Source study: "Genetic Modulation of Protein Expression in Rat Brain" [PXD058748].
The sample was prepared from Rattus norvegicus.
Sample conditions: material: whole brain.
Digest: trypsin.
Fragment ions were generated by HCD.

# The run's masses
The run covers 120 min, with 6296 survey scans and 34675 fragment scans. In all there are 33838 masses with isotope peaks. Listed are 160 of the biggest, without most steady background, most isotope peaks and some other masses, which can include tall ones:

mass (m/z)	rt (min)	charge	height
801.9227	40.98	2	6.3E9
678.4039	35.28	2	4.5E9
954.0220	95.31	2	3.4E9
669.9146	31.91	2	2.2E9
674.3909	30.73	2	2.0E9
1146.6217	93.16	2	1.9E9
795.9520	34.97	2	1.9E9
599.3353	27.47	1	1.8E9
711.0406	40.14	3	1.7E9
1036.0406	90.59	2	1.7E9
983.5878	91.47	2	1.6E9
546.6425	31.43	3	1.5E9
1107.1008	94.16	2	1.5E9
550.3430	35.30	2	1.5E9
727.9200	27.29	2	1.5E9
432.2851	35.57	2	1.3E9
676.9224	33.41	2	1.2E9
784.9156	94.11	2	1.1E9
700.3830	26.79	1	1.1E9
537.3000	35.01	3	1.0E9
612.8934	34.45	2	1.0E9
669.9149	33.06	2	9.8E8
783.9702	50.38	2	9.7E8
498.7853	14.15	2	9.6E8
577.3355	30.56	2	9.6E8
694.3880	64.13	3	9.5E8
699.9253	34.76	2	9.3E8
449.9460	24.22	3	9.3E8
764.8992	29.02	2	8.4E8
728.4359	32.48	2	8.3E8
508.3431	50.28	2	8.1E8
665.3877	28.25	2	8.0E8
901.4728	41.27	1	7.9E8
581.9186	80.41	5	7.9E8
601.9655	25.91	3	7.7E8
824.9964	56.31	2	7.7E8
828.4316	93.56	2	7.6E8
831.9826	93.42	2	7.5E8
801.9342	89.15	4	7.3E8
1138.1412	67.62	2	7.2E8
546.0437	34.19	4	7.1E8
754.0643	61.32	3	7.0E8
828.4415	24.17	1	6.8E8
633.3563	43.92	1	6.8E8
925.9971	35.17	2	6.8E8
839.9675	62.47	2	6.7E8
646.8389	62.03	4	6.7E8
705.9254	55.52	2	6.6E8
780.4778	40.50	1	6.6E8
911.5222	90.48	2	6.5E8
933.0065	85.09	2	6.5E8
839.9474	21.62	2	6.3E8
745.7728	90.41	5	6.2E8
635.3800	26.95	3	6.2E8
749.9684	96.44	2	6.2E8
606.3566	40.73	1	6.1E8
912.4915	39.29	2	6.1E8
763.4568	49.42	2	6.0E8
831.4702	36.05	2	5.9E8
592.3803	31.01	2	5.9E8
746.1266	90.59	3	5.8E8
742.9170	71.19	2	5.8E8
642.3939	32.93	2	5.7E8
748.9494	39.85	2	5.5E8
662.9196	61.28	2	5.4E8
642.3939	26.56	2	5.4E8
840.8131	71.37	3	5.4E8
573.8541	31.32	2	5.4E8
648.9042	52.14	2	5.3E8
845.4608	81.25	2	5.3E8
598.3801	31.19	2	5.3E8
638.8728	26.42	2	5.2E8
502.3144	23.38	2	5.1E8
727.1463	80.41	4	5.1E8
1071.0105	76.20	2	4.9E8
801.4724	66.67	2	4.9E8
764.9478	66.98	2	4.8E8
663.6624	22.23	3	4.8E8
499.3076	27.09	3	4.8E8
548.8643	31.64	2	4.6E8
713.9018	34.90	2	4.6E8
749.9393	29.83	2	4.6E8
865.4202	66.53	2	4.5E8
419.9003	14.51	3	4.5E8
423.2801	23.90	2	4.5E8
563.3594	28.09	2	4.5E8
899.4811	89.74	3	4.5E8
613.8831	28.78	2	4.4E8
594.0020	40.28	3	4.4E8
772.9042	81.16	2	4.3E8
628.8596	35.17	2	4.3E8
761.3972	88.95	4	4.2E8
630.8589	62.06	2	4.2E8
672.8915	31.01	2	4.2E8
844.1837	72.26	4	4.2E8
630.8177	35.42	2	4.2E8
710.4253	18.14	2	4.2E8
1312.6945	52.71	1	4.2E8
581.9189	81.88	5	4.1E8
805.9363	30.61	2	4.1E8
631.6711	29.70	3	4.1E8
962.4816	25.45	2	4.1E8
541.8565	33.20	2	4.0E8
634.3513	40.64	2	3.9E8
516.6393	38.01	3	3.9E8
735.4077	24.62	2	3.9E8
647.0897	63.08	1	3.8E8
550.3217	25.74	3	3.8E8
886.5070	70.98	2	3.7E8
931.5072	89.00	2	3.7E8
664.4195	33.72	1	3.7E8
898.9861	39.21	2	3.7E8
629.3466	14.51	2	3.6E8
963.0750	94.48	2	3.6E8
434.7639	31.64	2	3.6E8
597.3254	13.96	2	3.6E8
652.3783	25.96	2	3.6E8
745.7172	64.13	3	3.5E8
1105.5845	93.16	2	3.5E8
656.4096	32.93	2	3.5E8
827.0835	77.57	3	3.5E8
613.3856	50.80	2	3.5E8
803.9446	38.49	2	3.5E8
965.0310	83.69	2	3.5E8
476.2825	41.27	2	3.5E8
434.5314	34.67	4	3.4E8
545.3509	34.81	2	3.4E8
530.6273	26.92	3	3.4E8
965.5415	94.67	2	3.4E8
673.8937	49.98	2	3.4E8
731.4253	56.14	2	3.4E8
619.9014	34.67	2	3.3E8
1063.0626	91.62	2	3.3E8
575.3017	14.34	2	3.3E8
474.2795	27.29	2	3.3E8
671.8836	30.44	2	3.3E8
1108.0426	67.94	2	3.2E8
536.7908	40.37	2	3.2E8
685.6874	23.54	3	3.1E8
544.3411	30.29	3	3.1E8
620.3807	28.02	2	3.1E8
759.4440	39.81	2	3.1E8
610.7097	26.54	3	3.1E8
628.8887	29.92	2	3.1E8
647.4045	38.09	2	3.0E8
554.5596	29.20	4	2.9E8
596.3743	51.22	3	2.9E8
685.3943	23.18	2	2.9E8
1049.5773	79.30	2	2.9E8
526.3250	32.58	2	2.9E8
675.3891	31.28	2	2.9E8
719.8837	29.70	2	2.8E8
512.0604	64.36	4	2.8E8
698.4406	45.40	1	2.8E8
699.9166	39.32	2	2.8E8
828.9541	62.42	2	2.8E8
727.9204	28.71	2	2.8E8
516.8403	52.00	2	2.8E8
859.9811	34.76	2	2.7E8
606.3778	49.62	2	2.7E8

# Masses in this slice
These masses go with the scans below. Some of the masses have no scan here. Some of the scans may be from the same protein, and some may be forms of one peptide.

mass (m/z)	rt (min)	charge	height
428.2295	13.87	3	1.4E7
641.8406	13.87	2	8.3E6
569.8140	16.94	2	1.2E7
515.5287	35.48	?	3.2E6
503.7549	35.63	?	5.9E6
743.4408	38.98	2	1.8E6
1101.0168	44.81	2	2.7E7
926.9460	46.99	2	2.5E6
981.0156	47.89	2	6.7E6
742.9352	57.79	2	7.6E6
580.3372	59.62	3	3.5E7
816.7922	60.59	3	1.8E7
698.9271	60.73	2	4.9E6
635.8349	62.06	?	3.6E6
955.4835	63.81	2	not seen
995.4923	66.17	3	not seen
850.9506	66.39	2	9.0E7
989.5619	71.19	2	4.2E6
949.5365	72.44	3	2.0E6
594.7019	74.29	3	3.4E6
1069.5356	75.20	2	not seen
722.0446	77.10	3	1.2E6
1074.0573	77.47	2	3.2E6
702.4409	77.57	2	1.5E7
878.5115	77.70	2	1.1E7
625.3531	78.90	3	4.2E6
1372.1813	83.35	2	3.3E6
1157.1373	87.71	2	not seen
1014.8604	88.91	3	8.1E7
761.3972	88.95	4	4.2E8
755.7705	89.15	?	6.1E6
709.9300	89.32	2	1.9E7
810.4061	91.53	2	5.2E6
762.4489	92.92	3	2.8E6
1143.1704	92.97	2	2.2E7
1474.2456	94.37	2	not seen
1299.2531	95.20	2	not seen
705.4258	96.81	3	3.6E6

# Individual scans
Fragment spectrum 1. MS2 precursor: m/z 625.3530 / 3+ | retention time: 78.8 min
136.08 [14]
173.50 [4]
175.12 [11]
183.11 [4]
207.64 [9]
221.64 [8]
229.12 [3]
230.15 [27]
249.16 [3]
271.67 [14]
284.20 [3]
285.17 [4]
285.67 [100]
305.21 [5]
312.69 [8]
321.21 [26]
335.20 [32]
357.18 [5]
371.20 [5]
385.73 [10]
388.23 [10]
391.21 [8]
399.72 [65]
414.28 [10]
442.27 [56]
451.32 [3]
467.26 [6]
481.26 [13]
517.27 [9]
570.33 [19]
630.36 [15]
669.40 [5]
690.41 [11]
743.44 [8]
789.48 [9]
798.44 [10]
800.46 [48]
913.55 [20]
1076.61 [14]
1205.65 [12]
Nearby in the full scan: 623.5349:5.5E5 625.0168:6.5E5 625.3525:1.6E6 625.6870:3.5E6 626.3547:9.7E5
Call: [TMTpro]-HQVEYLGLLENVR
Probability correct: 0.99
Protein: Unconventional myosin-Id (Myo1d, Q63357)
Peaks accounted for: 285.67 = b2²⁺; 399.72 = b4²⁺; 442.27 = b1; 800.46 = y7; 335.20 = b3²⁺; 913.55 = y8; 570.33 = b2; 630.36 = y5; 1076.61 = y9; 136.08 = Imm-Y; 481.26 = b5²⁺; 1205.65 = y10; 175.12 = y1; 798.44 = b4; 388.23 = y3; 414.28 = a1; 517.27 = y4; 221.64 = b1²⁺; 391.21 = b4-NH3²⁺; 743.44 = y6; 357.18 = internal QVE; 305.21 = whole tag; 669.40 = b3; 371.20 = y3-NH3; 284.20 = internal LGL; 229.12 = internal VE

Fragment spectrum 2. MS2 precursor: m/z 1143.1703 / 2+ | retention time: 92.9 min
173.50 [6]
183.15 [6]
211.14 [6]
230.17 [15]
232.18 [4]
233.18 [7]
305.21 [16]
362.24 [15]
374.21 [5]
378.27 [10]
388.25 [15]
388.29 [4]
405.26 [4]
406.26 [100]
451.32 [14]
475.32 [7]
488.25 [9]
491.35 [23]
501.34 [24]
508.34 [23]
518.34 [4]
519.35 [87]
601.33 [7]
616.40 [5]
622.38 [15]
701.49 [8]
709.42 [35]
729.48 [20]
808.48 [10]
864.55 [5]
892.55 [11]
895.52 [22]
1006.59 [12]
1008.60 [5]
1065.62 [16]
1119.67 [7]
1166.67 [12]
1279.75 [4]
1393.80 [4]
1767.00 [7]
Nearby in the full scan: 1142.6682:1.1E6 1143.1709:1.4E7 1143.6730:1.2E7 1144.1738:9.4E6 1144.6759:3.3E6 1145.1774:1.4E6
Call: [TMTpro]-TIPLYNLTGLSVSNGK[TMTpro]
Probability correct: 0.99
Protein: Unconventional myosin-Id (Myo1d, Q63357)
Peaks accounted for: 406.26 = b1; 519.35 = b2; 709.42 = y4; 501.34 = b2-H2O; 491.35 = a2; 508.34 = y2; 895.52 = y6; 729.48 = b4; 305.21 = whole tag; 1065.62 = y8; 622.38 = y3; 451.32 = y1; 1006.59 = b6; 1166.67 = y9; 892.55 = b5; 378.27 = a1; 808.48 = y5; 488.25 = internal PLYN; 701.49 = a4; 1767.00 = y14; 601.33 = internal PLYNL; 1119.67 = b7; 183.15 = internal IP-CO; 211.14 = internal IP; 864.55 = a5; 1008.60 = y7; 616.40 = b3; 374.21 = internal PLY; 1393.80 = y11; 1279.75 = y10

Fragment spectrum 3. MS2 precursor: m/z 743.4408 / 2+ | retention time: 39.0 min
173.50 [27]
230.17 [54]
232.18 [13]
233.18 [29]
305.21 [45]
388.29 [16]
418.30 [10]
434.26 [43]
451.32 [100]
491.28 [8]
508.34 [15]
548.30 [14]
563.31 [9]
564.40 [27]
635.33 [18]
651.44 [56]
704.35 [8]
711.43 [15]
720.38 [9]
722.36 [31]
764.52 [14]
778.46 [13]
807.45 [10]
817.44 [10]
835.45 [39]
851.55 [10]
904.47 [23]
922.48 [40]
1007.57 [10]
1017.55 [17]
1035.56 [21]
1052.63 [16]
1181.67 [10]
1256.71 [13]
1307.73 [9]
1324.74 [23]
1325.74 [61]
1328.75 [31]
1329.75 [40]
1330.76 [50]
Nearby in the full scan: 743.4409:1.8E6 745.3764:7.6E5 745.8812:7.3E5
Call: [TMTpro]-EGGSSLSIK[TMTpro]
Probability correct: 0.99
Protein: Insulin receptor (Insr, P15127)
Peaks accounted for: 451.32 = y1; 651.44 = y3; 305.21 = whole tag; 434.26 = b1; 922.48 = b7; 835.45 = b6; 722.36 = b5; 564.40 = y2; 904.47 = b7-H2O; 1035.56 = b8; 635.33 = b4; 1017.55 = b8-H2O; 1052.63 = y8; 548.30 = b3; 764.52 = y4; 807.45 = a6; 851.55 = y5; 817.44 = b6-H2O; 1007.57 = a8; 491.28 = b2; 704.35 = b5-H2O

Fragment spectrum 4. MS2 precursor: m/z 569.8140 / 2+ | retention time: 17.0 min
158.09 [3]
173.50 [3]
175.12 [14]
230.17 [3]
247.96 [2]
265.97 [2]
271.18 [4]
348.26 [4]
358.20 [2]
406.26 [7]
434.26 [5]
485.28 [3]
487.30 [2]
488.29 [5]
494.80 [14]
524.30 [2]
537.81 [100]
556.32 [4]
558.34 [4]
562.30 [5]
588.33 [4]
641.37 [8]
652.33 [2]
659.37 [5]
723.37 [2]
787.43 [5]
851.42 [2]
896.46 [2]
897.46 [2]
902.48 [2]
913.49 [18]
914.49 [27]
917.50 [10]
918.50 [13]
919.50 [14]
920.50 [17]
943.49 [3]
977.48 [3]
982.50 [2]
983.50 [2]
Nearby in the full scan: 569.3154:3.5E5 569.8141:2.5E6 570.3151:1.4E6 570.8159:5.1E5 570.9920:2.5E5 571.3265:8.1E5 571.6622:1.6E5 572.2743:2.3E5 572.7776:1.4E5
Call: [TMTpro]-EM[Oxidation]AAQLR
Probability correct: 0.80
Other contenders: [TMTpro]-EM[Oxidation]AAQIR [0.05]
These differ only by I and L, which have the same mass.
Protein: Neurofilament heavy polypeptide (Nefh, P16884)
Peaks accounted for, assuming the first: 537.81 = p-CH4SO²⁺; 175.12 = y1; 641.37 = y6-CH4SO; 406.26 = a1; 434.26 = b1; 787.43 = b5-CH4SO; 659.37 = b4-CH4SO; 588.33 = b3-CH4SO; 271.18 = y2-NH3; 558.34 = y5; 158.09 = y1-NH3; 487.30 = y4; 652.33 = b3; 851.42 = b5; 723.37 = b4

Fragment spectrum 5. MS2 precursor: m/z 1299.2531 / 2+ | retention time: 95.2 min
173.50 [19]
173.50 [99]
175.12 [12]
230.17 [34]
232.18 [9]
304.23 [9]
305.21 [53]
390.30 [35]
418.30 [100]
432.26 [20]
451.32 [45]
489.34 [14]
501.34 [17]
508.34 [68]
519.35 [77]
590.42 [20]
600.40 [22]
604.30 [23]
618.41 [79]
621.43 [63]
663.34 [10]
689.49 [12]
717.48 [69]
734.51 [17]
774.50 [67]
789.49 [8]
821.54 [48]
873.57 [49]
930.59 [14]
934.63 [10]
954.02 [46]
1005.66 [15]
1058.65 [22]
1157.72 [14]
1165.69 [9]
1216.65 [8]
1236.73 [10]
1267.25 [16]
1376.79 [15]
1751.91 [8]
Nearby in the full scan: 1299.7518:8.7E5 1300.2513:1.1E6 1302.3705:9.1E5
Call: [TMTpro]-ITVVGVGQVGM[Oxidation]AC[Carbamidomethyl]AISILGK[TMTpro]
Probability correct: 0.99
Protein: L-lactate dehydrogenase B chain (Ldhb, P42123)
Peaks accounted for: 418.30 = b1; 618.41 = b3; 519.35 = b2; 717.48 = b4; 508.34 = y2; 774.50 = b5; 621.43 = y3; 305.21 = whole tag; 873.57 = b6; 821.54 = y5; 451.32 = y1; 390.30 = a1; 1058.65 = b8; 600.40 = b3-H2O; 590.42 = a3; 734.51 = y4; 501.34 = b2-H2O; 1267.25 = p-CH4SO²⁺; 1376.79 = y11-CH4SO; 1005.66 = y7; 1157.72 = b9; 930.59 = b7; 689.49 = a4; 934.63 = y6; 1236.73 = y9; 1165.69 = y8

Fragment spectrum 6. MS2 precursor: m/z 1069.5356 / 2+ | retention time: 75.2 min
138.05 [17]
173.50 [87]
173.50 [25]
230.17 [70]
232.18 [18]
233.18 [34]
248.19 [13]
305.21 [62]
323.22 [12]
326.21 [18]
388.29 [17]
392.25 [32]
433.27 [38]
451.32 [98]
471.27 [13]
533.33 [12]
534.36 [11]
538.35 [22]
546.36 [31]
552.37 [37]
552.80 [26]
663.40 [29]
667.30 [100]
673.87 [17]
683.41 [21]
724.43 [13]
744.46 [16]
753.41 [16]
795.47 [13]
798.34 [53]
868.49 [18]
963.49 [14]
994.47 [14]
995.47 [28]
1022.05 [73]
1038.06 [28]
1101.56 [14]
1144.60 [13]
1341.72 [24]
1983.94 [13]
Call: [TMTpro]-SC[Carbamidomethyl]DMPVFENAMTK[TMTpro]
Probability correct: 0.99
Protein: Complement factor H (Cfh, Q91YB6)
Peaks accounted for: 667.30 = b3; 451.32 = y1; 305.21 = whole tag; 798.34 = b4; 552.37 = y2; 392.25 = b1; 683.41 = y3; 868.49 = y5; 994.47 = b6; 1144.60 = y7; 534.36 = y2-H2O

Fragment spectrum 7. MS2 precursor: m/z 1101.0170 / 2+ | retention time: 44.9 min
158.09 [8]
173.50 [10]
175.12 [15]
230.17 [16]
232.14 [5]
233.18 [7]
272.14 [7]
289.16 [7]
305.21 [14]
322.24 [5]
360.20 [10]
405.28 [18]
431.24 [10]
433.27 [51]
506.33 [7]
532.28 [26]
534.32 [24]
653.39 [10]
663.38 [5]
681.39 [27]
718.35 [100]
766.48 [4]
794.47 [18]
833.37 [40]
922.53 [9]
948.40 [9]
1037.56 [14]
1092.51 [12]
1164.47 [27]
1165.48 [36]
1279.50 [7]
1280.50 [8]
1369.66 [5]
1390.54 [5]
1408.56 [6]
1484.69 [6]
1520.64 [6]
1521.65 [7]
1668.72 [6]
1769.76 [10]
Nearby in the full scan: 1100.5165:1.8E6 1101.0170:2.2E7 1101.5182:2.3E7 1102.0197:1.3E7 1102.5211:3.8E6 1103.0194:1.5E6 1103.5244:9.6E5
Call: [TMTpro]-QTFLQDSEDDGETAAGGR
Probability correct: 0.99
Protein: Protein IMPACT (Impact, Q5GFD9)
Peaks accounted for: 718.35 = y8; 433.27 = b1; 833.37 = y9; 1165.48 = y12 13C; 1164.47 = y12; 681.39 = b3; 532.28 = y6; 534.32 = b2; 405.28 = a1; 794.47 = b4; 175.12 = y1; 305.21 = whole tag; 1037.56 = b6; 1092.51 = p-NH3²⁺; 653.39 = a3; 360.20 = y4; 431.24 = y5; 948.40 = y10; 922.53 = b5; 1280.50 = y13 13C; 158.09 = y1-NH3; 1521.65 = y15 13C; 1279.50 = y13; 272.14 = y3-NH3; 506.33 = a2; 289.16 = y3; 1520.64 = y15; 1390.54 = y14-NH3; 232.14 = y2; 663.38 = b3-H2O; 766.48 = a4

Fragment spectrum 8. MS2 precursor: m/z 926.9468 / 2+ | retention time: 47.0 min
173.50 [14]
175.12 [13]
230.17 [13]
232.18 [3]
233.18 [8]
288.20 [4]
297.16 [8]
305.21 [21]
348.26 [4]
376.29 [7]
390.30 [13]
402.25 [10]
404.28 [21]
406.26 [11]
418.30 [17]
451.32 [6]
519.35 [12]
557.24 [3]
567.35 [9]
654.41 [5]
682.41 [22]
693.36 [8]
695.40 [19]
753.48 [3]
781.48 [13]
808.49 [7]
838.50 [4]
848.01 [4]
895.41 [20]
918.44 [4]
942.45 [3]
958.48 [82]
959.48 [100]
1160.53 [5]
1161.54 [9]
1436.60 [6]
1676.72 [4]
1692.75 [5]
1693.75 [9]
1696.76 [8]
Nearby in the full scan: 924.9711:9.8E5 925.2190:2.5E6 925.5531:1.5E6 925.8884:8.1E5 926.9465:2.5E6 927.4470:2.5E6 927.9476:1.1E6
Call: [TMTpro]-IC[Carbamidomethyl]DSDPAQMENIR
Probability correct: 0.99
Protein: Adhesion G protein-coupled receptor L3 (Adgrl3, Q9Z173)
Peaks accounted for: 958.48 = y8; 305.21 = whole tag; 895.41 = b5; 418.30 = b1; 390.30 = a1; 175.12 = y1; 402.25 = y3; 693.36 = b3; 297.16 = internal PAQ; 1160.53 = y10; 288.20 = y2; 557.24 = internal PAQME

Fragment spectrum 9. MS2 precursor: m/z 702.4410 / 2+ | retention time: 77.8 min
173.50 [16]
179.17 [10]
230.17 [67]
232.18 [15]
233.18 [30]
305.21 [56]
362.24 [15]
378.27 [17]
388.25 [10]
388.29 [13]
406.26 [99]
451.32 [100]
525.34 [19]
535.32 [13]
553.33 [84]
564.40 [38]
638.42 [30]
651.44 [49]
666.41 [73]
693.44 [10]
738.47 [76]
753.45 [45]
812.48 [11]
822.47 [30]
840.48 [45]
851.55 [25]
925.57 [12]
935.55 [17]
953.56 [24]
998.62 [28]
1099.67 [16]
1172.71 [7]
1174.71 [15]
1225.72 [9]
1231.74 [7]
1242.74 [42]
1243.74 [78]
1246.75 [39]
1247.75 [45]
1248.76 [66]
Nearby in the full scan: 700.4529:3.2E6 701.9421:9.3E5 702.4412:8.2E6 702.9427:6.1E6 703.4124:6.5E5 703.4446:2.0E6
Call: [TMTpro]-TFLSSLK[TMTpro]
Probability correct: 0.99
Protein: CKLF-like MARVEL transmembrane domain containing 5 (Cmtm5, D3ZQ46)
Peaks accounted for: 451.32 = y1; 406.26 = b1; 553.33 = b2; 738.47 = y4; 666.41 = b3; 305.21 = whole tag; 651.44 = y3; 753.45 = b4; 840.48 = b5; 564.40 = y2; 822.47 = b5-H2O; 638.42 = a3; 998.62 = y6; 851.55 = y5; 953.56 = b6; 525.34 = a2; 935.55 = b6-H2O; 378.27 = a1; 535.32 = b2-H2O; 925.57 = a6; 812.48 = a5; 693.44 = p-H2O²⁺

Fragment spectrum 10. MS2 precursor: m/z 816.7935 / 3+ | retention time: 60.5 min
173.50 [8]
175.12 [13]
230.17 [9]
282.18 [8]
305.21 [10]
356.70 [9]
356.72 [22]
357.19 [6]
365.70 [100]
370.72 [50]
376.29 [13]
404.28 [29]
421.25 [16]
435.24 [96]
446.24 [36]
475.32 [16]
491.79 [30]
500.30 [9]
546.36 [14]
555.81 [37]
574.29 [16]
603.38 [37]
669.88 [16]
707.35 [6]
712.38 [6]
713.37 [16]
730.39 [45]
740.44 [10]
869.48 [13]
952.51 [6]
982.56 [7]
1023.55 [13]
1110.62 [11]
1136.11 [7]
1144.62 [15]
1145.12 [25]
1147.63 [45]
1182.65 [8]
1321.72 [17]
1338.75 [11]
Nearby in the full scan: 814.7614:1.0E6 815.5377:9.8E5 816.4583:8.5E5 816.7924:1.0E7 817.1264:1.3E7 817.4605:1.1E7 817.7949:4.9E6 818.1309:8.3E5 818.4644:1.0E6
Call: [TMTpro]-VAAGHELQPLAIVDQRPSSR
Probability correct: 0.99
Protein: Gap junction alpha-1 protein (Gja1, P08050)
Peaks accounted for: 365.70 = y6²⁺; 435.24 = b6²⁺; 370.72 = b5²⁺; 730.39 = y6; 603.38 = b4; 555.81 = b8²⁺; 446.24 = y4; 491.79 = b7²⁺; 404.28 = b1; 1321.72 = y12-NH3; 475.32 = b2; 713.37 = y6-NH3; 669.88 = y12²⁺; 546.36 = b3; 175.12 = y1; 869.48 = b6; 376.29 = a1; 1110.62 = b8; 1338.75 = y12; 740.44 = b5; 305.21 = whole tag; 356.70 = y6-H2O²⁺; 282.18 = internal PLA; 982.56 = b7; 712.38 = y6-H2O; 357.19 = y6-NH3²⁺

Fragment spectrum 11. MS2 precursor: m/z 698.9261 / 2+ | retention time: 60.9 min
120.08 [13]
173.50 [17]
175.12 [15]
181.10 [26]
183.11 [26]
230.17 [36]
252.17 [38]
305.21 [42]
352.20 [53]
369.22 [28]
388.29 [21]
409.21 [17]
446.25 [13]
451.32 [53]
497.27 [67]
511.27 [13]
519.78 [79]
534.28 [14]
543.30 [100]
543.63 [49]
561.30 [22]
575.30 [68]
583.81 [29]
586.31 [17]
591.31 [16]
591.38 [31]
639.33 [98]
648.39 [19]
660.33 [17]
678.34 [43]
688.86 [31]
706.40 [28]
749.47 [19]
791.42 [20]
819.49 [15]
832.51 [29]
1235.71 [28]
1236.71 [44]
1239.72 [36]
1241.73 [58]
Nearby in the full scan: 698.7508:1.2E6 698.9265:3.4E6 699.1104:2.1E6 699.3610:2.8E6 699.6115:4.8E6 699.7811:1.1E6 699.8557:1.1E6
Call: [TMTpro]-TLELAPVPPR
Probability correct: 0.90
Protein: Disks large-associated protein 3 (Dlgap3, P97838)
Peaks accounted for: 352.20 = y3-NH3; 305.21 = whole tag; 832.51 = b5; 369.22 = y3; 648.39 = b3; 749.47 = y7; 175.12 = y1

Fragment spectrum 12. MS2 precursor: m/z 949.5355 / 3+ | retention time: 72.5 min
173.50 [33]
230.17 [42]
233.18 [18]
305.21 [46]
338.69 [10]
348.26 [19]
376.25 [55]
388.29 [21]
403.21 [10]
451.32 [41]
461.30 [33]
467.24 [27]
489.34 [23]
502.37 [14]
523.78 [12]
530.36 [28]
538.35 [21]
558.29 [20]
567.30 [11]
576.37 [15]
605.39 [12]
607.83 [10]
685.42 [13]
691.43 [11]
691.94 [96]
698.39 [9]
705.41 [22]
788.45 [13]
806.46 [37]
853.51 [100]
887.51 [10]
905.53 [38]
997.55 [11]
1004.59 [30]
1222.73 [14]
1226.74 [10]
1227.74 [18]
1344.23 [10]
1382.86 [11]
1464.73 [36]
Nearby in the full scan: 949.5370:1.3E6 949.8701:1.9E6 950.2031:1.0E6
Call: [TMTpro]-ALSETVVEESDPK[TMTpro]PAFSK[TMTpro]
Probability correct: 0.99
Protein: Volume-regulated anion channel subunit LRRC8A (Lrrc8a, Q4V8I7)
Peaks accounted for: 853.51 = y5; 691.94 = y7²⁺; 376.25 = b1; 305.21 = whole tag; 451.32 = y1; 905.53 = b6; 806.46 = b5; 1464.73 = b11; 1004.59 = b7; 530.36 = internal PK[TMTpro]; 489.34 = b2; 705.41 = b4; 538.35 = y2; 348.26 = a1; 576.37 = b3; 502.37 = internal PK[TMTpro]-CO; 788.45 = b5-H2O; 685.42 = y3; 997.55 = b13²⁺; 1382.86 = y7; 887.51 = b6-H2O

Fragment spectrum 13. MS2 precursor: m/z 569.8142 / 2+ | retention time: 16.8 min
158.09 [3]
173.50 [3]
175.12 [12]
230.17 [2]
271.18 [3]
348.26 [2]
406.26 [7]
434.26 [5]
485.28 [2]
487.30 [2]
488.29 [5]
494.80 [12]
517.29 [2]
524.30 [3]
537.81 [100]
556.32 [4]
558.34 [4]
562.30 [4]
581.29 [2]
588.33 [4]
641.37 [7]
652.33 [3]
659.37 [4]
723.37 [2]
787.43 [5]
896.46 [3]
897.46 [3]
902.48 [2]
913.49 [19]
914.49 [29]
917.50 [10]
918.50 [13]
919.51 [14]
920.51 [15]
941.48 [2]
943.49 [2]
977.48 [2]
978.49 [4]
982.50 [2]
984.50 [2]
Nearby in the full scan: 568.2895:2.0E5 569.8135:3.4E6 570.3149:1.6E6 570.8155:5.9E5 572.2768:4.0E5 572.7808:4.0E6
Call: [TMTpro]-EM[Oxidation]AAQLR
Probability correct: 0.80
Other contenders: [TMTpro]-EM[Oxidation]AAQIR [0.05]
These differ only by I and L, which have the same mass.
Protein: Neurofilament heavy polypeptide (Nefh, P16884)
Peaks accounted for, assuming the first: 537.81 = p-CH4SO²⁺; 175.12 = y1; 641.37 = y6-CH4SO; 406.26 = a1; 434.26 = b1; 787.43 = b5-CH4SO; 558.34 = y5; 659.37 = b4-CH4SO; 588.33 = b3-CH4SO; 271.18 = y2-NH3; 158.09 = y1-NH3; 652.33 = b3; 723.37 = b4; 581.29 = b2; 487.30 = y4; 517.29 = b2-CH4SO

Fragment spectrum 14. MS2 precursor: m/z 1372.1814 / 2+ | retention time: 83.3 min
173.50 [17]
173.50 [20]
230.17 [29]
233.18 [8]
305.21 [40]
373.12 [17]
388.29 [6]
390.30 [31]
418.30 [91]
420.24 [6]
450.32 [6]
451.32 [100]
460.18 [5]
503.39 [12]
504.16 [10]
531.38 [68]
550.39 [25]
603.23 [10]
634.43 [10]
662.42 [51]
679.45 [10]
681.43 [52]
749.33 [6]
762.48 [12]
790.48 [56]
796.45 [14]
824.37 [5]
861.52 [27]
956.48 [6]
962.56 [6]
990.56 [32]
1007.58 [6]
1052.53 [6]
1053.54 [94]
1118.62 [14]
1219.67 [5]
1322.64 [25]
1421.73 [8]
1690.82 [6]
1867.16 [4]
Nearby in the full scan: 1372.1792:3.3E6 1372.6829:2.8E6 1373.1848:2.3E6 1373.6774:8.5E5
Call: [TMTpro]-LLMQAEQTSDGPDPC[Carbamidomethyl]DMVK[TMTpro]
Probability correct: 0.99
Protein: Voltage-dependent calcium channel subunit alpha-2/delta-1 (Cacna2d1, P54290)
Peaks accounted for: 451.32 = y1; 1053.54 = y6; 418.30 = b1; 531.38 = b2; 790.48 = b4; 681.43 = y3; 662.42 = b3; 305.21 = whole tag; 990.56 = b6; 390.30 = a1; 861.52 = b5; 550.39 = y2; 1322.64 = y9; 373.12 = internal DPC[Carbamidomethyl]; 796.45 = y4; 1118.62 = b7; 503.39 = a2; 762.48 = a4; 504.16 = internal PC[Carbamidomethyl]DM; 634.43 = a3; 603.23 = internal PC[Carbamidomethyl]DMV; 1421.73 = b10; 1690.82 = b13; 962.56 = a6; 956.48 = y5; 1219.67 = b8; 460.18 = internal MQAE

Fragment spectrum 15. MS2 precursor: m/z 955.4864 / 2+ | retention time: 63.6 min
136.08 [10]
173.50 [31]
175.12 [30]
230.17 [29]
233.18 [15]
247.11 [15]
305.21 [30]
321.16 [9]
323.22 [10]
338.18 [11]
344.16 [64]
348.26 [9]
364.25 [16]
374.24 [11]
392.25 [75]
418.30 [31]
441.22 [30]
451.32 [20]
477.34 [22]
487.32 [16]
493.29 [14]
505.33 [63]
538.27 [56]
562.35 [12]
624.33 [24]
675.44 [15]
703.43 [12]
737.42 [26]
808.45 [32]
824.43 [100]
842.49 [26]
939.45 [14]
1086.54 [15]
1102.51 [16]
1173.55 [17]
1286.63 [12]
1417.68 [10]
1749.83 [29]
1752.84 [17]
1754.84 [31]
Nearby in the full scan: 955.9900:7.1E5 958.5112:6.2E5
Call: [TMTpro]-STMLAYDASSIQYR
Probability correct: 0.99
Protein: Gamma-aminobutyric acid receptor subunit beta-2 (Gabrb2, P63138)
Peaks accounted for: 824.43 = y7; 392.25 = b1; 808.45 = b5; 305.21 = whole tag; 175.12 = y1; 737.42 = b4; 624.33 = b3; 1173.55 = y10; 1102.51 = y9; 364.25 = a1; 1086.54 = b7; 493.29 = b2; 939.45 = y8; 1286.63 = y11; 338.18 = y2; 136.08 = Imm-Y; 1417.68 = y12; 321.16 = y2-NH3

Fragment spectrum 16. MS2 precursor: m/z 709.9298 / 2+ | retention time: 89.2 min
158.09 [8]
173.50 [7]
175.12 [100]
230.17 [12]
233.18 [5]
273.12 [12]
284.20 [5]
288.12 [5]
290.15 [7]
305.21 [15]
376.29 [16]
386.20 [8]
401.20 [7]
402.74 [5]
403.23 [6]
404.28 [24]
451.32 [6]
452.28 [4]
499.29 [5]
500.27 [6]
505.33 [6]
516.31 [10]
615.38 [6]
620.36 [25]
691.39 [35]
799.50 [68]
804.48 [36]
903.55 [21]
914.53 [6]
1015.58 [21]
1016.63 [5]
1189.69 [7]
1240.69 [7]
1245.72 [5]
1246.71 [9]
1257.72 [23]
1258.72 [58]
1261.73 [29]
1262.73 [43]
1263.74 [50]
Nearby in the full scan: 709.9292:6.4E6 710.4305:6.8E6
Call: [TMTpro]-VTDAIVLLDR
Probability correct: 0.99
Protein: Uridine 5'-monophosphate synthase (Umps, A0ABK0M2N2)
Peaks accounted for: 175.12 = y1; 799.50 = y7; 804.48 = b5; 691.39 = b4; 620.36 = b3; 404.28 = b1; 1015.58 = y9; 903.55 = b6; 376.29 = a1; 305.21 = whole tag; 273.12 = y2-NH3; 516.31 = y4; 158.09 = y1-NH3; 386.20 = y3-NH3; 290.15 = y2; 401.20 = internal TDAI; 615.38 = y5; 914.53 = y8; 505.33 = b2; 403.23 = y3; 288.12 = internal TDA; 284.20 = internal AIV; 1016.63 = b7; 499.29 = y4-NH3

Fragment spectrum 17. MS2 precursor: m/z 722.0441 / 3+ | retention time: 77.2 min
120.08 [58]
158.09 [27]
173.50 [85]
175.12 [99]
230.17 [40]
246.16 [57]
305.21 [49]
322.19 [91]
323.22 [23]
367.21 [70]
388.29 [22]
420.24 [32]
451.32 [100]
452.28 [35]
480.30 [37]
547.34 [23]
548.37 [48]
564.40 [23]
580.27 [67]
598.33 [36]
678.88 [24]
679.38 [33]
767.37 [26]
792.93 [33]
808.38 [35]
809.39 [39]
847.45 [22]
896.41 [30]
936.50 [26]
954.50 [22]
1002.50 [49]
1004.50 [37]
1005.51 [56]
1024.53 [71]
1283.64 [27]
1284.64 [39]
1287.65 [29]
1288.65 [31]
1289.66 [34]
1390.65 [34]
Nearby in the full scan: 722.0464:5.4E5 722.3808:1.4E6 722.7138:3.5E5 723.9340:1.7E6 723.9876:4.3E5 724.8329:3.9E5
Call: [TMTpro]-LEARPELQDLDEEFR
Probability correct: 0.90
Protein: WASH complex subunit 5 (Washc5, A0A8I6AFP0)
Peaks accounted for: 175.12 = y1; 322.19 = y2; 580.27 = y4; 120.08 = Imm-F; 305.21 = whole tag; 809.39 = y13²⁺; 808.38 = y6; 1390.65 = y11; 792.93 = b11²⁺; 679.38 = b9²⁺ 13C; 158.09 = y1-NH3; 678.88 = b9²⁺; 547.34 = b2

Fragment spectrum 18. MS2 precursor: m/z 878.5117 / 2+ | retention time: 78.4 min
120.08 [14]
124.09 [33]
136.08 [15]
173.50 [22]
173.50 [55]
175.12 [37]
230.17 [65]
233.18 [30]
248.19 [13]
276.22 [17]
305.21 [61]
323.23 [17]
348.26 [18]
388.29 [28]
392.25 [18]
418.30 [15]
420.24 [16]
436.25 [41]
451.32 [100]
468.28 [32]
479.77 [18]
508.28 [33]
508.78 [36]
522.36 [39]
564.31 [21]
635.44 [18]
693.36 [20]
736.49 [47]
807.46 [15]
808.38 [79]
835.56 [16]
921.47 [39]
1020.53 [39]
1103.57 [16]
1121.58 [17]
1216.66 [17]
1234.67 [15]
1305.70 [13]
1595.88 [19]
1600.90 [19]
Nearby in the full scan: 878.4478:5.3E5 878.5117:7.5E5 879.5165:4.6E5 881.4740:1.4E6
Call: [TMTpro]-MQEDLVTLAK[TMTpro]
Probability correct: 0.99
Protein: Voltage-dependent calcium channel subunit alpha-2/delta-1 (Cacna2d1, P54290)
Peaks accounted for: 451.32 = y1; 808.38 = b4; 305.21 = whole tag; 736.49 = y4; 436.25 = b1; 1020.53 = b6; 522.36 = y2; 921.47 = b5; 564.31 = b2; 693.36 = b3; 635.44 = y3; 1216.66 = b8-H2O; 1121.58 = b7; 1103.57 = b7-H2O; 835.56 = y5; 1234.67 = b8; 1305.70 = b9

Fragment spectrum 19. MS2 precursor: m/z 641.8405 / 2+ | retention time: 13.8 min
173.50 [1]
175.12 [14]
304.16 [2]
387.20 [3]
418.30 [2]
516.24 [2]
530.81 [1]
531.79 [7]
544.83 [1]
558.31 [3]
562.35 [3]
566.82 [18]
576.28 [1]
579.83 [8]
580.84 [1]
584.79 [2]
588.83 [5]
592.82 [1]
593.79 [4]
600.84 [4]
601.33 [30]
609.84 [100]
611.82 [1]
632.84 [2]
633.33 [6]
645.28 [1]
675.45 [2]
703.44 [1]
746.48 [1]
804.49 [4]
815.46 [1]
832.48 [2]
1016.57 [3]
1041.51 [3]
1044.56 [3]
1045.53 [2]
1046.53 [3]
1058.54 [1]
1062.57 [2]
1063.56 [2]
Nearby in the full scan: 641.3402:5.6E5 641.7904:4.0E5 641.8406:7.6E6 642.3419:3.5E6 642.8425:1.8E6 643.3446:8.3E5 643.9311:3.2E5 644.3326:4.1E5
Call: [TMTpro]-LREEM[Oxidation]ER
Probability correct: 0.90
Protein: Dynamin-1 (Dnm1, P21575)
Peaks accounted for: 609.84 = p-CH4SO²⁺; 175.12 = y1; 633.33 = p-NH3²⁺; 804.49 = a4; 387.20 = y3-CH4SO; 1044.56 = b6-CH4SO; 832.48 = b4; 516.24 = y4-CH4SO; 632.84 = p-H2O²⁺; 675.45 = a3; 304.16 = y2; 418.30 = b1; 815.46 = b4-NH3; 645.28 = y5-CH4SO; 703.44 = b3

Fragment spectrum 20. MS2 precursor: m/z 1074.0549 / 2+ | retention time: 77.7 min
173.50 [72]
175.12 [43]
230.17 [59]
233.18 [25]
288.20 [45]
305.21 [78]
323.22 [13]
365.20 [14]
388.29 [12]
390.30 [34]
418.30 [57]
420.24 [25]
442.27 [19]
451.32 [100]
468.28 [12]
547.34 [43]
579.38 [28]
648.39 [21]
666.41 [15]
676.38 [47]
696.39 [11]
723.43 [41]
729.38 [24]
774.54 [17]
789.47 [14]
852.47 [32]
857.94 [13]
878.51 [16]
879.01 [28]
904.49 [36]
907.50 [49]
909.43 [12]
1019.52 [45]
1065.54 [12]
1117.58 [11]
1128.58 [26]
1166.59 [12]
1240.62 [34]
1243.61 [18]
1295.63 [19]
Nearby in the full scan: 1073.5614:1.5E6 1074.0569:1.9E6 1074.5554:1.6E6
Call: [TMTpro]-LEELDDFEEGSQK[TMTpro]
Probability correct: 0.99
Protein: VPS35 endosomal protein-sorting factor-like (Vps35l, A0A8I6AHK5)
Peaks accounted for: 451.32 = y1; 305.21 = whole tag; 418.30 = b1; 676.38 = b3; 1019.52 = b6; 547.34 = b2; 723.43 = y4; 904.49 = b5; 390.30 = a1; 852.47 = y5; 579.38 = y2; 1128.58 = y7; 648.39 = a3; 1295.63 = b8; 1243.61 = y8; 666.41 = y3; 789.47 = b4; 1166.59 = b7; 1065.54 = p-NH3²⁺

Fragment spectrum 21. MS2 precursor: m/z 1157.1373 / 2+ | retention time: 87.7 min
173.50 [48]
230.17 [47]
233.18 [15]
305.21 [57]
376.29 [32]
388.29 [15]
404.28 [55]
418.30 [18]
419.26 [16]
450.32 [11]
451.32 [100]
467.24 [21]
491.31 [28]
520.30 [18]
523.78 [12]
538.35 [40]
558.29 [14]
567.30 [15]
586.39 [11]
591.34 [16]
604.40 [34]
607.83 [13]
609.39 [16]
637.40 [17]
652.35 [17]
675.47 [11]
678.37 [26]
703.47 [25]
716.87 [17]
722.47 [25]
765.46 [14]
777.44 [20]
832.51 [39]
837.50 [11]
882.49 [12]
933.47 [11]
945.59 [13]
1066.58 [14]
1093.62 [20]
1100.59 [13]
Call: [TMTpro]-VSLVELC[Carbamidomethyl]DGQADLASK[TMTpro]
Probability correct: 0.99
Protein: Family with sequence similarity 120 member C (Fam120c, A0A8I6A052)
Peaks accounted for: 451.32 = y1; 305.21 = whole tag; 404.28 = b1; 538.35 = y2; 832.51 = b5; 604.40 = b3; 376.29 = a1; 491.31 = b2; 722.47 = y4; 703.47 = b4; 1093.62 = y8; 609.39 = y3; 945.59 = b6; 586.39 = b3-H2O; 837.50 = y5; 675.47 = a4

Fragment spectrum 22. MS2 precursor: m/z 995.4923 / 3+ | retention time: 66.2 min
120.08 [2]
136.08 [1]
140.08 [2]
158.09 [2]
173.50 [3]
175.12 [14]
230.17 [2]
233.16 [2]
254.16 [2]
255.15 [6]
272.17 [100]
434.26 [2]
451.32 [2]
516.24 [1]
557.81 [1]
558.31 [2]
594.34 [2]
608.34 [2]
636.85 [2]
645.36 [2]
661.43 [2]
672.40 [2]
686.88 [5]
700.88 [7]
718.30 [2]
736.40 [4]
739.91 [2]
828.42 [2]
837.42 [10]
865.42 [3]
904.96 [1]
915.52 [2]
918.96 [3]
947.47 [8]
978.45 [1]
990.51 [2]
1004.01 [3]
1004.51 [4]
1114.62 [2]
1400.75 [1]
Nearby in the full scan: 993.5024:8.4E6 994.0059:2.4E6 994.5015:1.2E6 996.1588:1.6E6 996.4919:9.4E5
Call: [TMTpro]-ERVPEAQTGQASDYGLFLSDEDPR
Probability correct: 0.99
Protein: Talin 2 (Tln2, D3ZA84)
Peaks accounted for: 272.17 = y2; 175.12 = y1; 837.42 = b13²⁺; 947.47 = b15²⁺; 700.88 = b10²⁺; 255.15 = y2-NH3; 736.40 = b11²⁺; 1004.51 = b16²⁺ 13C; 918.96 = b14²⁺; 1004.01 = b16²⁺; 254.16 = y2-H2O; 636.85 = b9²⁺; 608.34 = b8²⁺; 915.52 = b5; 672.40 = b3-NH3; 718.30 = y6; 1114.62 = b7; 828.42 = b13-H2O²⁺; 558.31 = b7²⁺ 13C; 158.09 = y1-NH3; 120.08 = Imm-F; 434.26 = b1; 661.43 = a3; 136.08 = Imm-Y; 978.45 = y8; 1400.75 = b10; 557.81 = b7²⁺; 516.24 = y4

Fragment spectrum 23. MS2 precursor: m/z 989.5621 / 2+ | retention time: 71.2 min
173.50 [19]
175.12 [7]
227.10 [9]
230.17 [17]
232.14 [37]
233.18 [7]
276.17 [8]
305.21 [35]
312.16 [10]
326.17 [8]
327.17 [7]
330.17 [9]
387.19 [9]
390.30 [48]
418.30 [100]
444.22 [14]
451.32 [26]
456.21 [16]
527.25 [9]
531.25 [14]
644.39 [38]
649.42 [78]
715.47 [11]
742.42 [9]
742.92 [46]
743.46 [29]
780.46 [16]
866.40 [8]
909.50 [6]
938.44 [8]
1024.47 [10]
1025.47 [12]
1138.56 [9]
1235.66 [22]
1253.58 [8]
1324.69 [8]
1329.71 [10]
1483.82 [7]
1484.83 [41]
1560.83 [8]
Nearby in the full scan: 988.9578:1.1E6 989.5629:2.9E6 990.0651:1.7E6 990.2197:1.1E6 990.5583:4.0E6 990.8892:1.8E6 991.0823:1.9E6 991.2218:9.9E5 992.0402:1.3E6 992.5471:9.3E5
Call: [TMTpro]-LPEVPTQEMPTK[TMTpro]
Probability correct: 0.99
Protein: Centrosomal protein 170B (Cep170b, D4A1G8)
Peaks accounted for: 418.30 = b1; 649.42 = y3; 390.30 = a1; 644.39 = b3; 305.21 = whole tag; 743.46 = b4; 451.32 = y1; 1235.66 = y8; 456.21 = internal PTQE; 780.46 = y4; 715.47 = a4; 1329.71 = b9; 227.10 = internal PE; 326.17 = internal PEV; 1560.83 = y11; 327.17 = internal PTQ; 909.50 = y5

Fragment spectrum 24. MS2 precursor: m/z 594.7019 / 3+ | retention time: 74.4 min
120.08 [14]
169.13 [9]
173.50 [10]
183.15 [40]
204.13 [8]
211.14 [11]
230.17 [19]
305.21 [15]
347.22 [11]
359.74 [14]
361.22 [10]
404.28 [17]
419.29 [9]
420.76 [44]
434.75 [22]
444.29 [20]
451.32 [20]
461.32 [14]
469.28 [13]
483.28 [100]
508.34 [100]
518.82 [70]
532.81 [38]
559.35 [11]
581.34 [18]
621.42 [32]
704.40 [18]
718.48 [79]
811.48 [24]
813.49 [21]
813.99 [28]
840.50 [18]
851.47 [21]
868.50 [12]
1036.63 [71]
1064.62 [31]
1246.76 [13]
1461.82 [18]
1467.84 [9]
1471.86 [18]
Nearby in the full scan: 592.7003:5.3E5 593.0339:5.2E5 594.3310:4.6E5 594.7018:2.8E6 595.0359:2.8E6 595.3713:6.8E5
Call: [TMTpro]-RPYFPVPIGK[TMTpro]
Probability correct: 0.99
Protein: Complement factor H (Cfh, Q91YB6)
Peaks accounted for: 508.34 = y2; 483.28 = b5²⁺; 718.48 = y4; 1036.63 = a6; 183.15 = internal PI-CO; 532.81 = b6²⁺; 621.42 = y3; 1064.62 = b6; 434.75 = b4²⁺; 851.47 = b4-NH3; 451.32 = y1; 581.34 = b7²⁺; 840.50 = a4; 704.40 = b3-NH3; 305.21 = whole tag; 461.32 = b1; 359.74 = y4²⁺; 120.08 = Imm-F; 868.50 = b4; 211.14 = internal PI; 361.22 = b3²⁺

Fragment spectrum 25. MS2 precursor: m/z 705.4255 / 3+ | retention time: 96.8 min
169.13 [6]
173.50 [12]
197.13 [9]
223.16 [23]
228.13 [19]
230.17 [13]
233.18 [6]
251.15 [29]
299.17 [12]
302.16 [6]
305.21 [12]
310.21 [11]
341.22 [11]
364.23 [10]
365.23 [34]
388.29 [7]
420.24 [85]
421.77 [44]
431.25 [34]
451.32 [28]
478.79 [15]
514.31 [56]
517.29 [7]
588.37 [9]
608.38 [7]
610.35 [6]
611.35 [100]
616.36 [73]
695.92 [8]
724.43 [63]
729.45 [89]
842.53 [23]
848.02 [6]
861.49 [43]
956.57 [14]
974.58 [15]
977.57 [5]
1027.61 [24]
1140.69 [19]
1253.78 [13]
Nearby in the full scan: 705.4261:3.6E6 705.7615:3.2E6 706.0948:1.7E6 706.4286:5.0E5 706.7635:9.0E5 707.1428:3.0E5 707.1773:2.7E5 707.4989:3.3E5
Call: [TMTpro]-DPVILNALLHIC[Carbamidomethyl]K[TMTpro]
Probability correct: 0.99
Protein: VPS35 endosomal protein-sorting factor-like (Vps35l, A0A8I6AHK5)
Peaks accounted for: 611.35 = y2; 729.45 = b4; 420.24 = b1; 616.36 = b3; 724.43 = y3; 861.49 = y4; 431.25 = y4²⁺; 251.15 = internal LH; 451.32 = y1; 1027.61 = b7; 842.53 = b5; 223.16 = internal LH-CO; 1140.69 = b8; 228.13 = internal LN; 974.58 = y5; 956.57 = b6; 1253.78 = b9; 299.17 = internal LNA; 305.21 = whole tag; 341.22 = internal ILN; 310.21 = internal PVI; 364.23 = internal LLH; 197.13 = internal PV; 588.37 = a3; 695.92 = b10²⁺; 608.38 = internal PVILNA; 517.29 = b2; 169.13 = internal PV-CO; 848.02 = y12²⁺

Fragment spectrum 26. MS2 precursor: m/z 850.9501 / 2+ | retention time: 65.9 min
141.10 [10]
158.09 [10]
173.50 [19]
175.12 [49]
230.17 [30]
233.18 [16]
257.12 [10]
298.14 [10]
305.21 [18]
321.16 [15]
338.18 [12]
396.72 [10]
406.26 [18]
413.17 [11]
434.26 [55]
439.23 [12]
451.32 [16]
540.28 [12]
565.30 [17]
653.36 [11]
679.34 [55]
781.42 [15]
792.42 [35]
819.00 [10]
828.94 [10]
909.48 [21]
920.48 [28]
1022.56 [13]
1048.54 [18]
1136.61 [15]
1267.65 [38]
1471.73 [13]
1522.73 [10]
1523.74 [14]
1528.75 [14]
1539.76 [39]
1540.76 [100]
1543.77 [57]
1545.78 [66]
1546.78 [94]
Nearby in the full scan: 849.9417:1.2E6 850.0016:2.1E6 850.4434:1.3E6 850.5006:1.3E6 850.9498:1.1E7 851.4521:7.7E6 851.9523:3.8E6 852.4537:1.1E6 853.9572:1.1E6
Call: [TMTpro]-EMNIQQLTTYR
Probability correct: 0.99
Protein: Calretinin (Calb2, P47728)
Peaks accounted for: 434.26 = b1; 679.34 = b3; 175.12 = y1; 1267.65 = y10; 792.42 = b4; 920.48 = b5; 909.48 = y7; 305.21 = whole tag; 1048.54 = b6; 406.26 = a1; 565.30 = b2; 781.42 = y6; 1136.61 = y9; 321.16 = y2-NH3; 1022.56 = y8; 540.28 = y4; 338.18 = y2; 439.23 = y3; 653.36 = y5; 257.12 = internal QQ; 158.09 = y1-NH3

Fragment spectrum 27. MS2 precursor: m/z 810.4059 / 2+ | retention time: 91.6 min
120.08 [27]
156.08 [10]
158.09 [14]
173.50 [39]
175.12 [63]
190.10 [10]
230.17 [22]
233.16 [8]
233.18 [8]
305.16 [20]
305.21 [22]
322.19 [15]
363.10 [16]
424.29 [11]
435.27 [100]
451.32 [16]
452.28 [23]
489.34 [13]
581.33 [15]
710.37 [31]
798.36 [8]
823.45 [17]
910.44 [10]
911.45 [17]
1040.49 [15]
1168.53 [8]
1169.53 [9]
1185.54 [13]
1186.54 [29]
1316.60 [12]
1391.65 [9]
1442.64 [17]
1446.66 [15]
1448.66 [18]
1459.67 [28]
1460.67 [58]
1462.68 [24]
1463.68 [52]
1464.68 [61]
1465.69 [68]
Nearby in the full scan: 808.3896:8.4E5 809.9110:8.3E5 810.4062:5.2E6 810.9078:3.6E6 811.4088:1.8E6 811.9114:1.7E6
Call: [TMTpro]-FEELC[Carbamidomethyl]SDLFR
Probability correct: 0.99
Protein: Heat shock 70 kDa protein 1B (Hspa1b, P0DMW1)
Peaks accounted for: 435.27 = y3; 175.12 = y1; 710.37 = b3; 120.08 = Imm-F; 452.28 = b1; 305.21 = whole tag; 305.16 = y2-NH3; 823.45 = b4; 363.10 = internal C[Carbamidomethyl]SD; 581.33 = b2; 322.19 = y2; 158.09 = y1-NH3; 1185.54 = b7; 424.29 = a1; 910.44 = y7; 1169.53 = y9 13C; 1168.53 = y9

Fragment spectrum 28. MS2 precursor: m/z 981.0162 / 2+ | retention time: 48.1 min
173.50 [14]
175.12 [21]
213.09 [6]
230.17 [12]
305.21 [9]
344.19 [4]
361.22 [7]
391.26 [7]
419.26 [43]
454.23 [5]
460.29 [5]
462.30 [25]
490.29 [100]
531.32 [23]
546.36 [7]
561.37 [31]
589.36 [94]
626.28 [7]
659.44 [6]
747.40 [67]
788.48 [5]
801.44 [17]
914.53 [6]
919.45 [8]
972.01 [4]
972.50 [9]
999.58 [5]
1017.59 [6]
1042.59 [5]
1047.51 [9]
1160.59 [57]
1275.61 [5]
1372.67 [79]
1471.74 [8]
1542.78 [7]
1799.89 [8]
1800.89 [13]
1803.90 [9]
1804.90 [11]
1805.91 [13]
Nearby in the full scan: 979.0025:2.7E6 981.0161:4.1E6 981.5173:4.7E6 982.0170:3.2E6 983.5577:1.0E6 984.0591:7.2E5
Call: [TMTpro]-NAVPDIQGDSEAVSVR
Probability correct: 0.99
Protein: cAMP-dependent protein kinase inhibitor gamma (Pkig, F7F4X2)
Peaks accounted for: 490.29 = b2; 589.36 = b3; 1372.67 = y13; 747.40 = y7; 1160.59 = y11; 419.26 = b1; 561.37 = a3; 462.30 = a2; 531.32 = y5; 175.12 = y1; 801.44 = b5; 972.50 = p-NH3²⁺; 305.21 = whole tag; 1047.51 = y10; 919.45 = y9; 1471.74 = y14; 361.22 = y3; 391.26 = a1; 626.28 = internal PDIQGD; 1542.78 = y15; 914.53 = b6; 213.09 = internal PD; 460.29 = y4; 1042.59 = b7; 1275.61 = y12; 454.23 = internal PDIQ; 344.19 = y3-NH3; 972.01 = p-H2O²⁺

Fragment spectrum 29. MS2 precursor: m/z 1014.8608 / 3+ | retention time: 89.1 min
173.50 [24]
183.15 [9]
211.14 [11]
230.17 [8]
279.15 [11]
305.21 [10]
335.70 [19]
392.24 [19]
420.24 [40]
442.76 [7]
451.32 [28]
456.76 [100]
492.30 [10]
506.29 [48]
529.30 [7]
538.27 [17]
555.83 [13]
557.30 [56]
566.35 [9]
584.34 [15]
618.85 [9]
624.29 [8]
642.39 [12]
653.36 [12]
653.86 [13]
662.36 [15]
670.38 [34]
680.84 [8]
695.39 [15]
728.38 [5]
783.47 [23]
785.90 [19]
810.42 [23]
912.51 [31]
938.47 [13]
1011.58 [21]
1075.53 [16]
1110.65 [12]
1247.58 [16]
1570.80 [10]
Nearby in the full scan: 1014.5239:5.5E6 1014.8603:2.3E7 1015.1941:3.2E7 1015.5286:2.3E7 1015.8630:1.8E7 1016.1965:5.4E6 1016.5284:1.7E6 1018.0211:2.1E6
Call: [TMTpro]-DHIIEVVGSSMPLIGDHQDEDK[TMTpro]
Probability correct: 0.99
Protein: Synapsin-1 (Syn1, P09951)
Peaks accounted for: 456.76 = b5²⁺; 557.30 = b2; 506.29 = b6²⁺; 420.24 = b1; 670.38 = b3; 912.51 = b5; 451.32 = y1; 783.47 = b4; 810.42 = y4; 1011.58 = b6; 785.90 = y11²⁺; 392.24 = b4²⁺; 335.70 = b3²⁺; 538.27 = y6²⁺; 1247.58 = y8; 1075.53 = y6; 584.34 = b8²⁺; 662.36 = b10-H2O²⁺; 695.39 = y3; 555.83 = b7²⁺; 938.47 = y5; 642.39 = a3; 1110.65 = b7; 211.14 = internal PL; 279.15 = b2²⁺; 305.21 = whole tag; 1570.80 = y11; 618.85 = b9-H2O²⁺; 566.35 = y2; 183.15 = internal PL-CO; 624.29 = y8²⁺; 680.84 = y9²⁺; 529.30 = a2

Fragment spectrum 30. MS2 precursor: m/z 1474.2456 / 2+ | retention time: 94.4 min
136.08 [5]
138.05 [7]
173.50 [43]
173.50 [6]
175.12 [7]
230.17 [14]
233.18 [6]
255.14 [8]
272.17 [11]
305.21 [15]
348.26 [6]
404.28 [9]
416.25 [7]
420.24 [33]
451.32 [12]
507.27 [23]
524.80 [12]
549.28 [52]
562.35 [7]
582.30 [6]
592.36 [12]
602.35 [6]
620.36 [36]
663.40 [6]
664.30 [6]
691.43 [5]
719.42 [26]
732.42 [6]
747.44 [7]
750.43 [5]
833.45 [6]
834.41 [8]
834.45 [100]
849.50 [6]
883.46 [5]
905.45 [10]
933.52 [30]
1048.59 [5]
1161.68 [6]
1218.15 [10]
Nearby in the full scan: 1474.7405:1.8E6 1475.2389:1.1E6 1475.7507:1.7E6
Call: [TMTpro]-DSLVDVPFPNSYQYIAAVDYNPR
Probability correct: 0.99
Protein: Adhesion G protein-coupled receptor L3 (Adgrl3, Q9Z173)
Peaks accounted for: 834.45 = b5; 549.28 = y4; 620.36 = b3; 420.24 = b1; 933.52 = b6; 719.42 = b4; 507.27 = b2; 305.21 = whole tag; 592.36 = a3; 272.17 = y2; 905.45 = y8; 255.14 = y2-NH3; 834.41 = y7; 175.12 = y1; 664.30 = y5; 602.35 = b3-H2O; 691.43 = a4; 136.08 = Imm-Y

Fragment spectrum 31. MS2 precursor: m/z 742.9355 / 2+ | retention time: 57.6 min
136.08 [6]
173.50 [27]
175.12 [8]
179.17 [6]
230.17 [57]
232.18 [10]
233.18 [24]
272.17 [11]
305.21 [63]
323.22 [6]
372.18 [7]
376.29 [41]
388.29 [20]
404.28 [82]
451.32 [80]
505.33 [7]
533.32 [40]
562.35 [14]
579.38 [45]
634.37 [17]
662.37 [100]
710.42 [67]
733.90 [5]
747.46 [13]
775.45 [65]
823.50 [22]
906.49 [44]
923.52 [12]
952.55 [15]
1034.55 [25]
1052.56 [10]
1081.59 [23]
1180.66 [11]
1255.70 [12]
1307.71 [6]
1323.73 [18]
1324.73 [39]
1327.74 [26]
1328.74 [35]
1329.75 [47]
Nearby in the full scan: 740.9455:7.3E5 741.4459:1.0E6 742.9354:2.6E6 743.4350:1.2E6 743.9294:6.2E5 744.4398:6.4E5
Call: [TMTpro]-VEEIMQK[TMTpro]
Probability correct: 0.99
Protein: Protein phosphatase 1B (Ppm1b, P35815)
Peaks accounted for: 662.37 = b3; 404.28 = b1; 451.32 = y1; 710.42 = y3; 775.45 = b4; 305.21 = whole tag; 579.38 = y2; 906.49 = b5; 376.29 = a1; 533.32 = b2; 1034.55 = b6; 1081.59 = y6; 823.50 = y4; 634.37 = a3; 952.55 = y5; 562.35 = y2-NH3; 747.46 = a4; 505.33 = a2; 372.18 = internal EEI

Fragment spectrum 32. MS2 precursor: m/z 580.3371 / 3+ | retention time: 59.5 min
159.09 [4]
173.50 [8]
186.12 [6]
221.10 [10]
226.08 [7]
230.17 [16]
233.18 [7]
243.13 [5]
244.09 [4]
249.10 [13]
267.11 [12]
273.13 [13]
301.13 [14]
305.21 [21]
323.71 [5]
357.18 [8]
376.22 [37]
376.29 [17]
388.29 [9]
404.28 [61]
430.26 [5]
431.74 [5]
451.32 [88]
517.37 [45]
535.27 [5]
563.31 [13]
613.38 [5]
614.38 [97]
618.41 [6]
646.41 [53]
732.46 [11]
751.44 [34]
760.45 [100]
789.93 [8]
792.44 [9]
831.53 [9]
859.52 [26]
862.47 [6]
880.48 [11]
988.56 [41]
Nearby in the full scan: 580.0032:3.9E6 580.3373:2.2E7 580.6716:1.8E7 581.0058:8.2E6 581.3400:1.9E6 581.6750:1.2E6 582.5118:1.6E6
Call: [TMTpro]-VLENVEHYK[TMTpro]
Probability correct: 0.99
Protein: Alpha-1,3/1,6-mannosyltransferase ALG2 (Alg2, A6KJG8)
Peaks accounted for: 760.45 = b4; 614.38 = y2; 451.32 = y1; 404.28 = b1; 646.41 = b3; 517.37 = b2; 988.56 = b6; 376.22 = y3²⁺; 751.44 = y3; 859.52 = b5; 305.21 = whole tag; 376.29 = a1; 301.13 = internal HY; 273.13 = internal HY-CO; 249.10 = internal EH-H2O; 563.31 = b7²⁺; 267.11 = internal EH; 880.48 = y4; 732.46 = a4; 831.53 = a5; 357.18 = internal LEN; 226.08 = internal EN-H2O; 862.47 = y4-H2O; 618.41 = a3; 431.74 = y4-H2O²⁺; 243.13 = internal LE; 244.09 = internal EN

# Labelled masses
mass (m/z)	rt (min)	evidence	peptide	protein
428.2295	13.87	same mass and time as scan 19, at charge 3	[TMTpro]-LREEM[Oxidation]ER	Dnm1
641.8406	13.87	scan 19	[TMTpro]-LREEM[Oxidation]ER	Dnm1
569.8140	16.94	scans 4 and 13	[TMTpro]-EM[Oxidation]AAQLR (I or L uncertain)	Nefh
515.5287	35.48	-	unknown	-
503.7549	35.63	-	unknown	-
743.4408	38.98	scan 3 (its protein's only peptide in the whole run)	[TMTpro]-EGGSSLSIK[TMTpro]	Insr (rests on one peptide)
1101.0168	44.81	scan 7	[TMTpro]-QTFLQDSEDDGETAAGGR	Impact
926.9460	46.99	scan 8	[TMTpro]-IC[Carbamidomethyl]DSDPAQMENIR	Adgrl3
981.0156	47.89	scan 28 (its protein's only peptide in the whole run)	[TMTpro]-NAVPDIQGDSEAVSVR	Pkig (rests on one peptide)
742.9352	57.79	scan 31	[TMTpro]-VEEIMQK[TMTpro]	Ppm1b
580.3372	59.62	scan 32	[TMTpro]-VLENVEHYK[TMTpro]	Alg2
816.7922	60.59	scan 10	[TMTpro]-VAAGHELQPLAIVDQRPSSR	Gja1
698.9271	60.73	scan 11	[TMTpro]-TLELAPVPPR	Dlgap3
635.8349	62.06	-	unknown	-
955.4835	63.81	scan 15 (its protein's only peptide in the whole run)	[TMTpro]-STMLAYDASSIQYR	Gabrb2 (rests on one peptide)
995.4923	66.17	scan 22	[TMTpro]-ERVPEAQTGQASDYGLFLSDEDPR	Tln2
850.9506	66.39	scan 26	[TMTpro]-EMNIQQLTTYR	Calb2
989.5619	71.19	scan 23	[TMTpro]-LPEVPTQEMPTK[TMTpro]	Cep170b
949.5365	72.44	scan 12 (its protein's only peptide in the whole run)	[TMTpro]-ALSETVVEESDPK[TMTpro]PAFSK[TMTpro]	Lrrc8a (rests on one peptide)
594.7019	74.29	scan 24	[TMTpro]-RPYFPVPIGK[TMTpro]	Cfh
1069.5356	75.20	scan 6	[TMTpro]-SC[Carbamidomethyl]DMPVFENAMTK[TMTpro]	Cfh
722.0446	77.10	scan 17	[TMTpro]-LEARPELQDLDEEFR	Washc5
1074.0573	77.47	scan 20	[TMTpro]-LEELDDFEEGSQK[TMTpro]	Vps35l
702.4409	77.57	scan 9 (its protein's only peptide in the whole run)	[TMTpro]-TFLSSLK[TMTpro]	Cmtm5 (rests on one peptide)
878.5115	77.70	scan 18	[TMTpro]-MQEDLVTLAK[TMTpro]	Cacna2d1
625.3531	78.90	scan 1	[TMTpro]-HQVEYLGLLENVR	Myo1d
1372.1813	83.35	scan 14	[TMTpro]-LLMQAEQTSDGPDPC[Carbamidomethyl]DMVK[TMTpro]	Cacna2d1
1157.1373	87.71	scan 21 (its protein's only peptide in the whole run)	[TMTpro]-VSLVELC[Carbamidomethyl]DGQADLASK[TMTpro]	Fam120c (rests on one peptide)
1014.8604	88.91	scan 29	[TMTpro]-DHIIEVVGSSMPLIGDHQDEDK[TMTpro]	Syn1
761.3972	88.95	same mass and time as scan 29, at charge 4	[TMTpro]-DHIIEVVGSSMPLIGDHQDEDK[TMTpro]	Syn1
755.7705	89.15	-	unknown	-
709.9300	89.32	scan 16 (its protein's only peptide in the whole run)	[TMTpro]-VTDAIVLLDR	Umps (rests on one peptide)
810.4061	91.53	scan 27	[TMTpro]-FEELC[Carbamidomethyl]SDLFR	Hspa1b
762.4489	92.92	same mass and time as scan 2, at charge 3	[TMTpro]-TIPLYNLTGLSVSNGK[TMTpro]	Myo1d
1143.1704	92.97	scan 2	[TMTpro]-TIPLYNLTGLSVSNGK[TMTpro]	Myo1d
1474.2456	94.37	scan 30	[TMTpro]-DSLVDVPFPNSYQYIAAVDYNPR	Adgrl3
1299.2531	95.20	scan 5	[TMTpro]-ITVVGVGQVGM[Oxidation]AC[Carbamidomethyl]AISILGK[TMTpro]	Ldhb
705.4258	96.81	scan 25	[TMTpro]-DPVILNALLHIC[Carbamidomethyl]K[TMTpro]	Vps35l

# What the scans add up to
- Scans 1 and 2: 2 peptides of Unconventional myosin-Id (Myo1d, Q63357). These scans cover residues 608-620 and 898-913 of its 1006 residues.
- Scans 6 and 24: 2 peptides of Complement factor H (Cfh, Q91YB6). These scans cover residues 342-351 and 508-520 of its 1236 residues.
- Scans 8 and 30: 2 peptides of Adhesion G protein-coupled receptor L3 (Adgrl3, Q9Z173). These scans cover residues 133-145 and 418-440 of its 1550 residues.
- Scans 14 and 18: 2 peptides of Voltage-dependent calcium channel subunit alpha-2/delta-1 (Cacna2d1, P54290). These scans cover residues 40-49 and 1018-1036 of its 1091 residues.
- Scans 20 and 25: 2 peptides of VPS35 endosomal protein-sorting factor-like (Vps35l, A0A8I6AHK5). These scans cover residues 205-217 and 646-658 of its 1006 residues.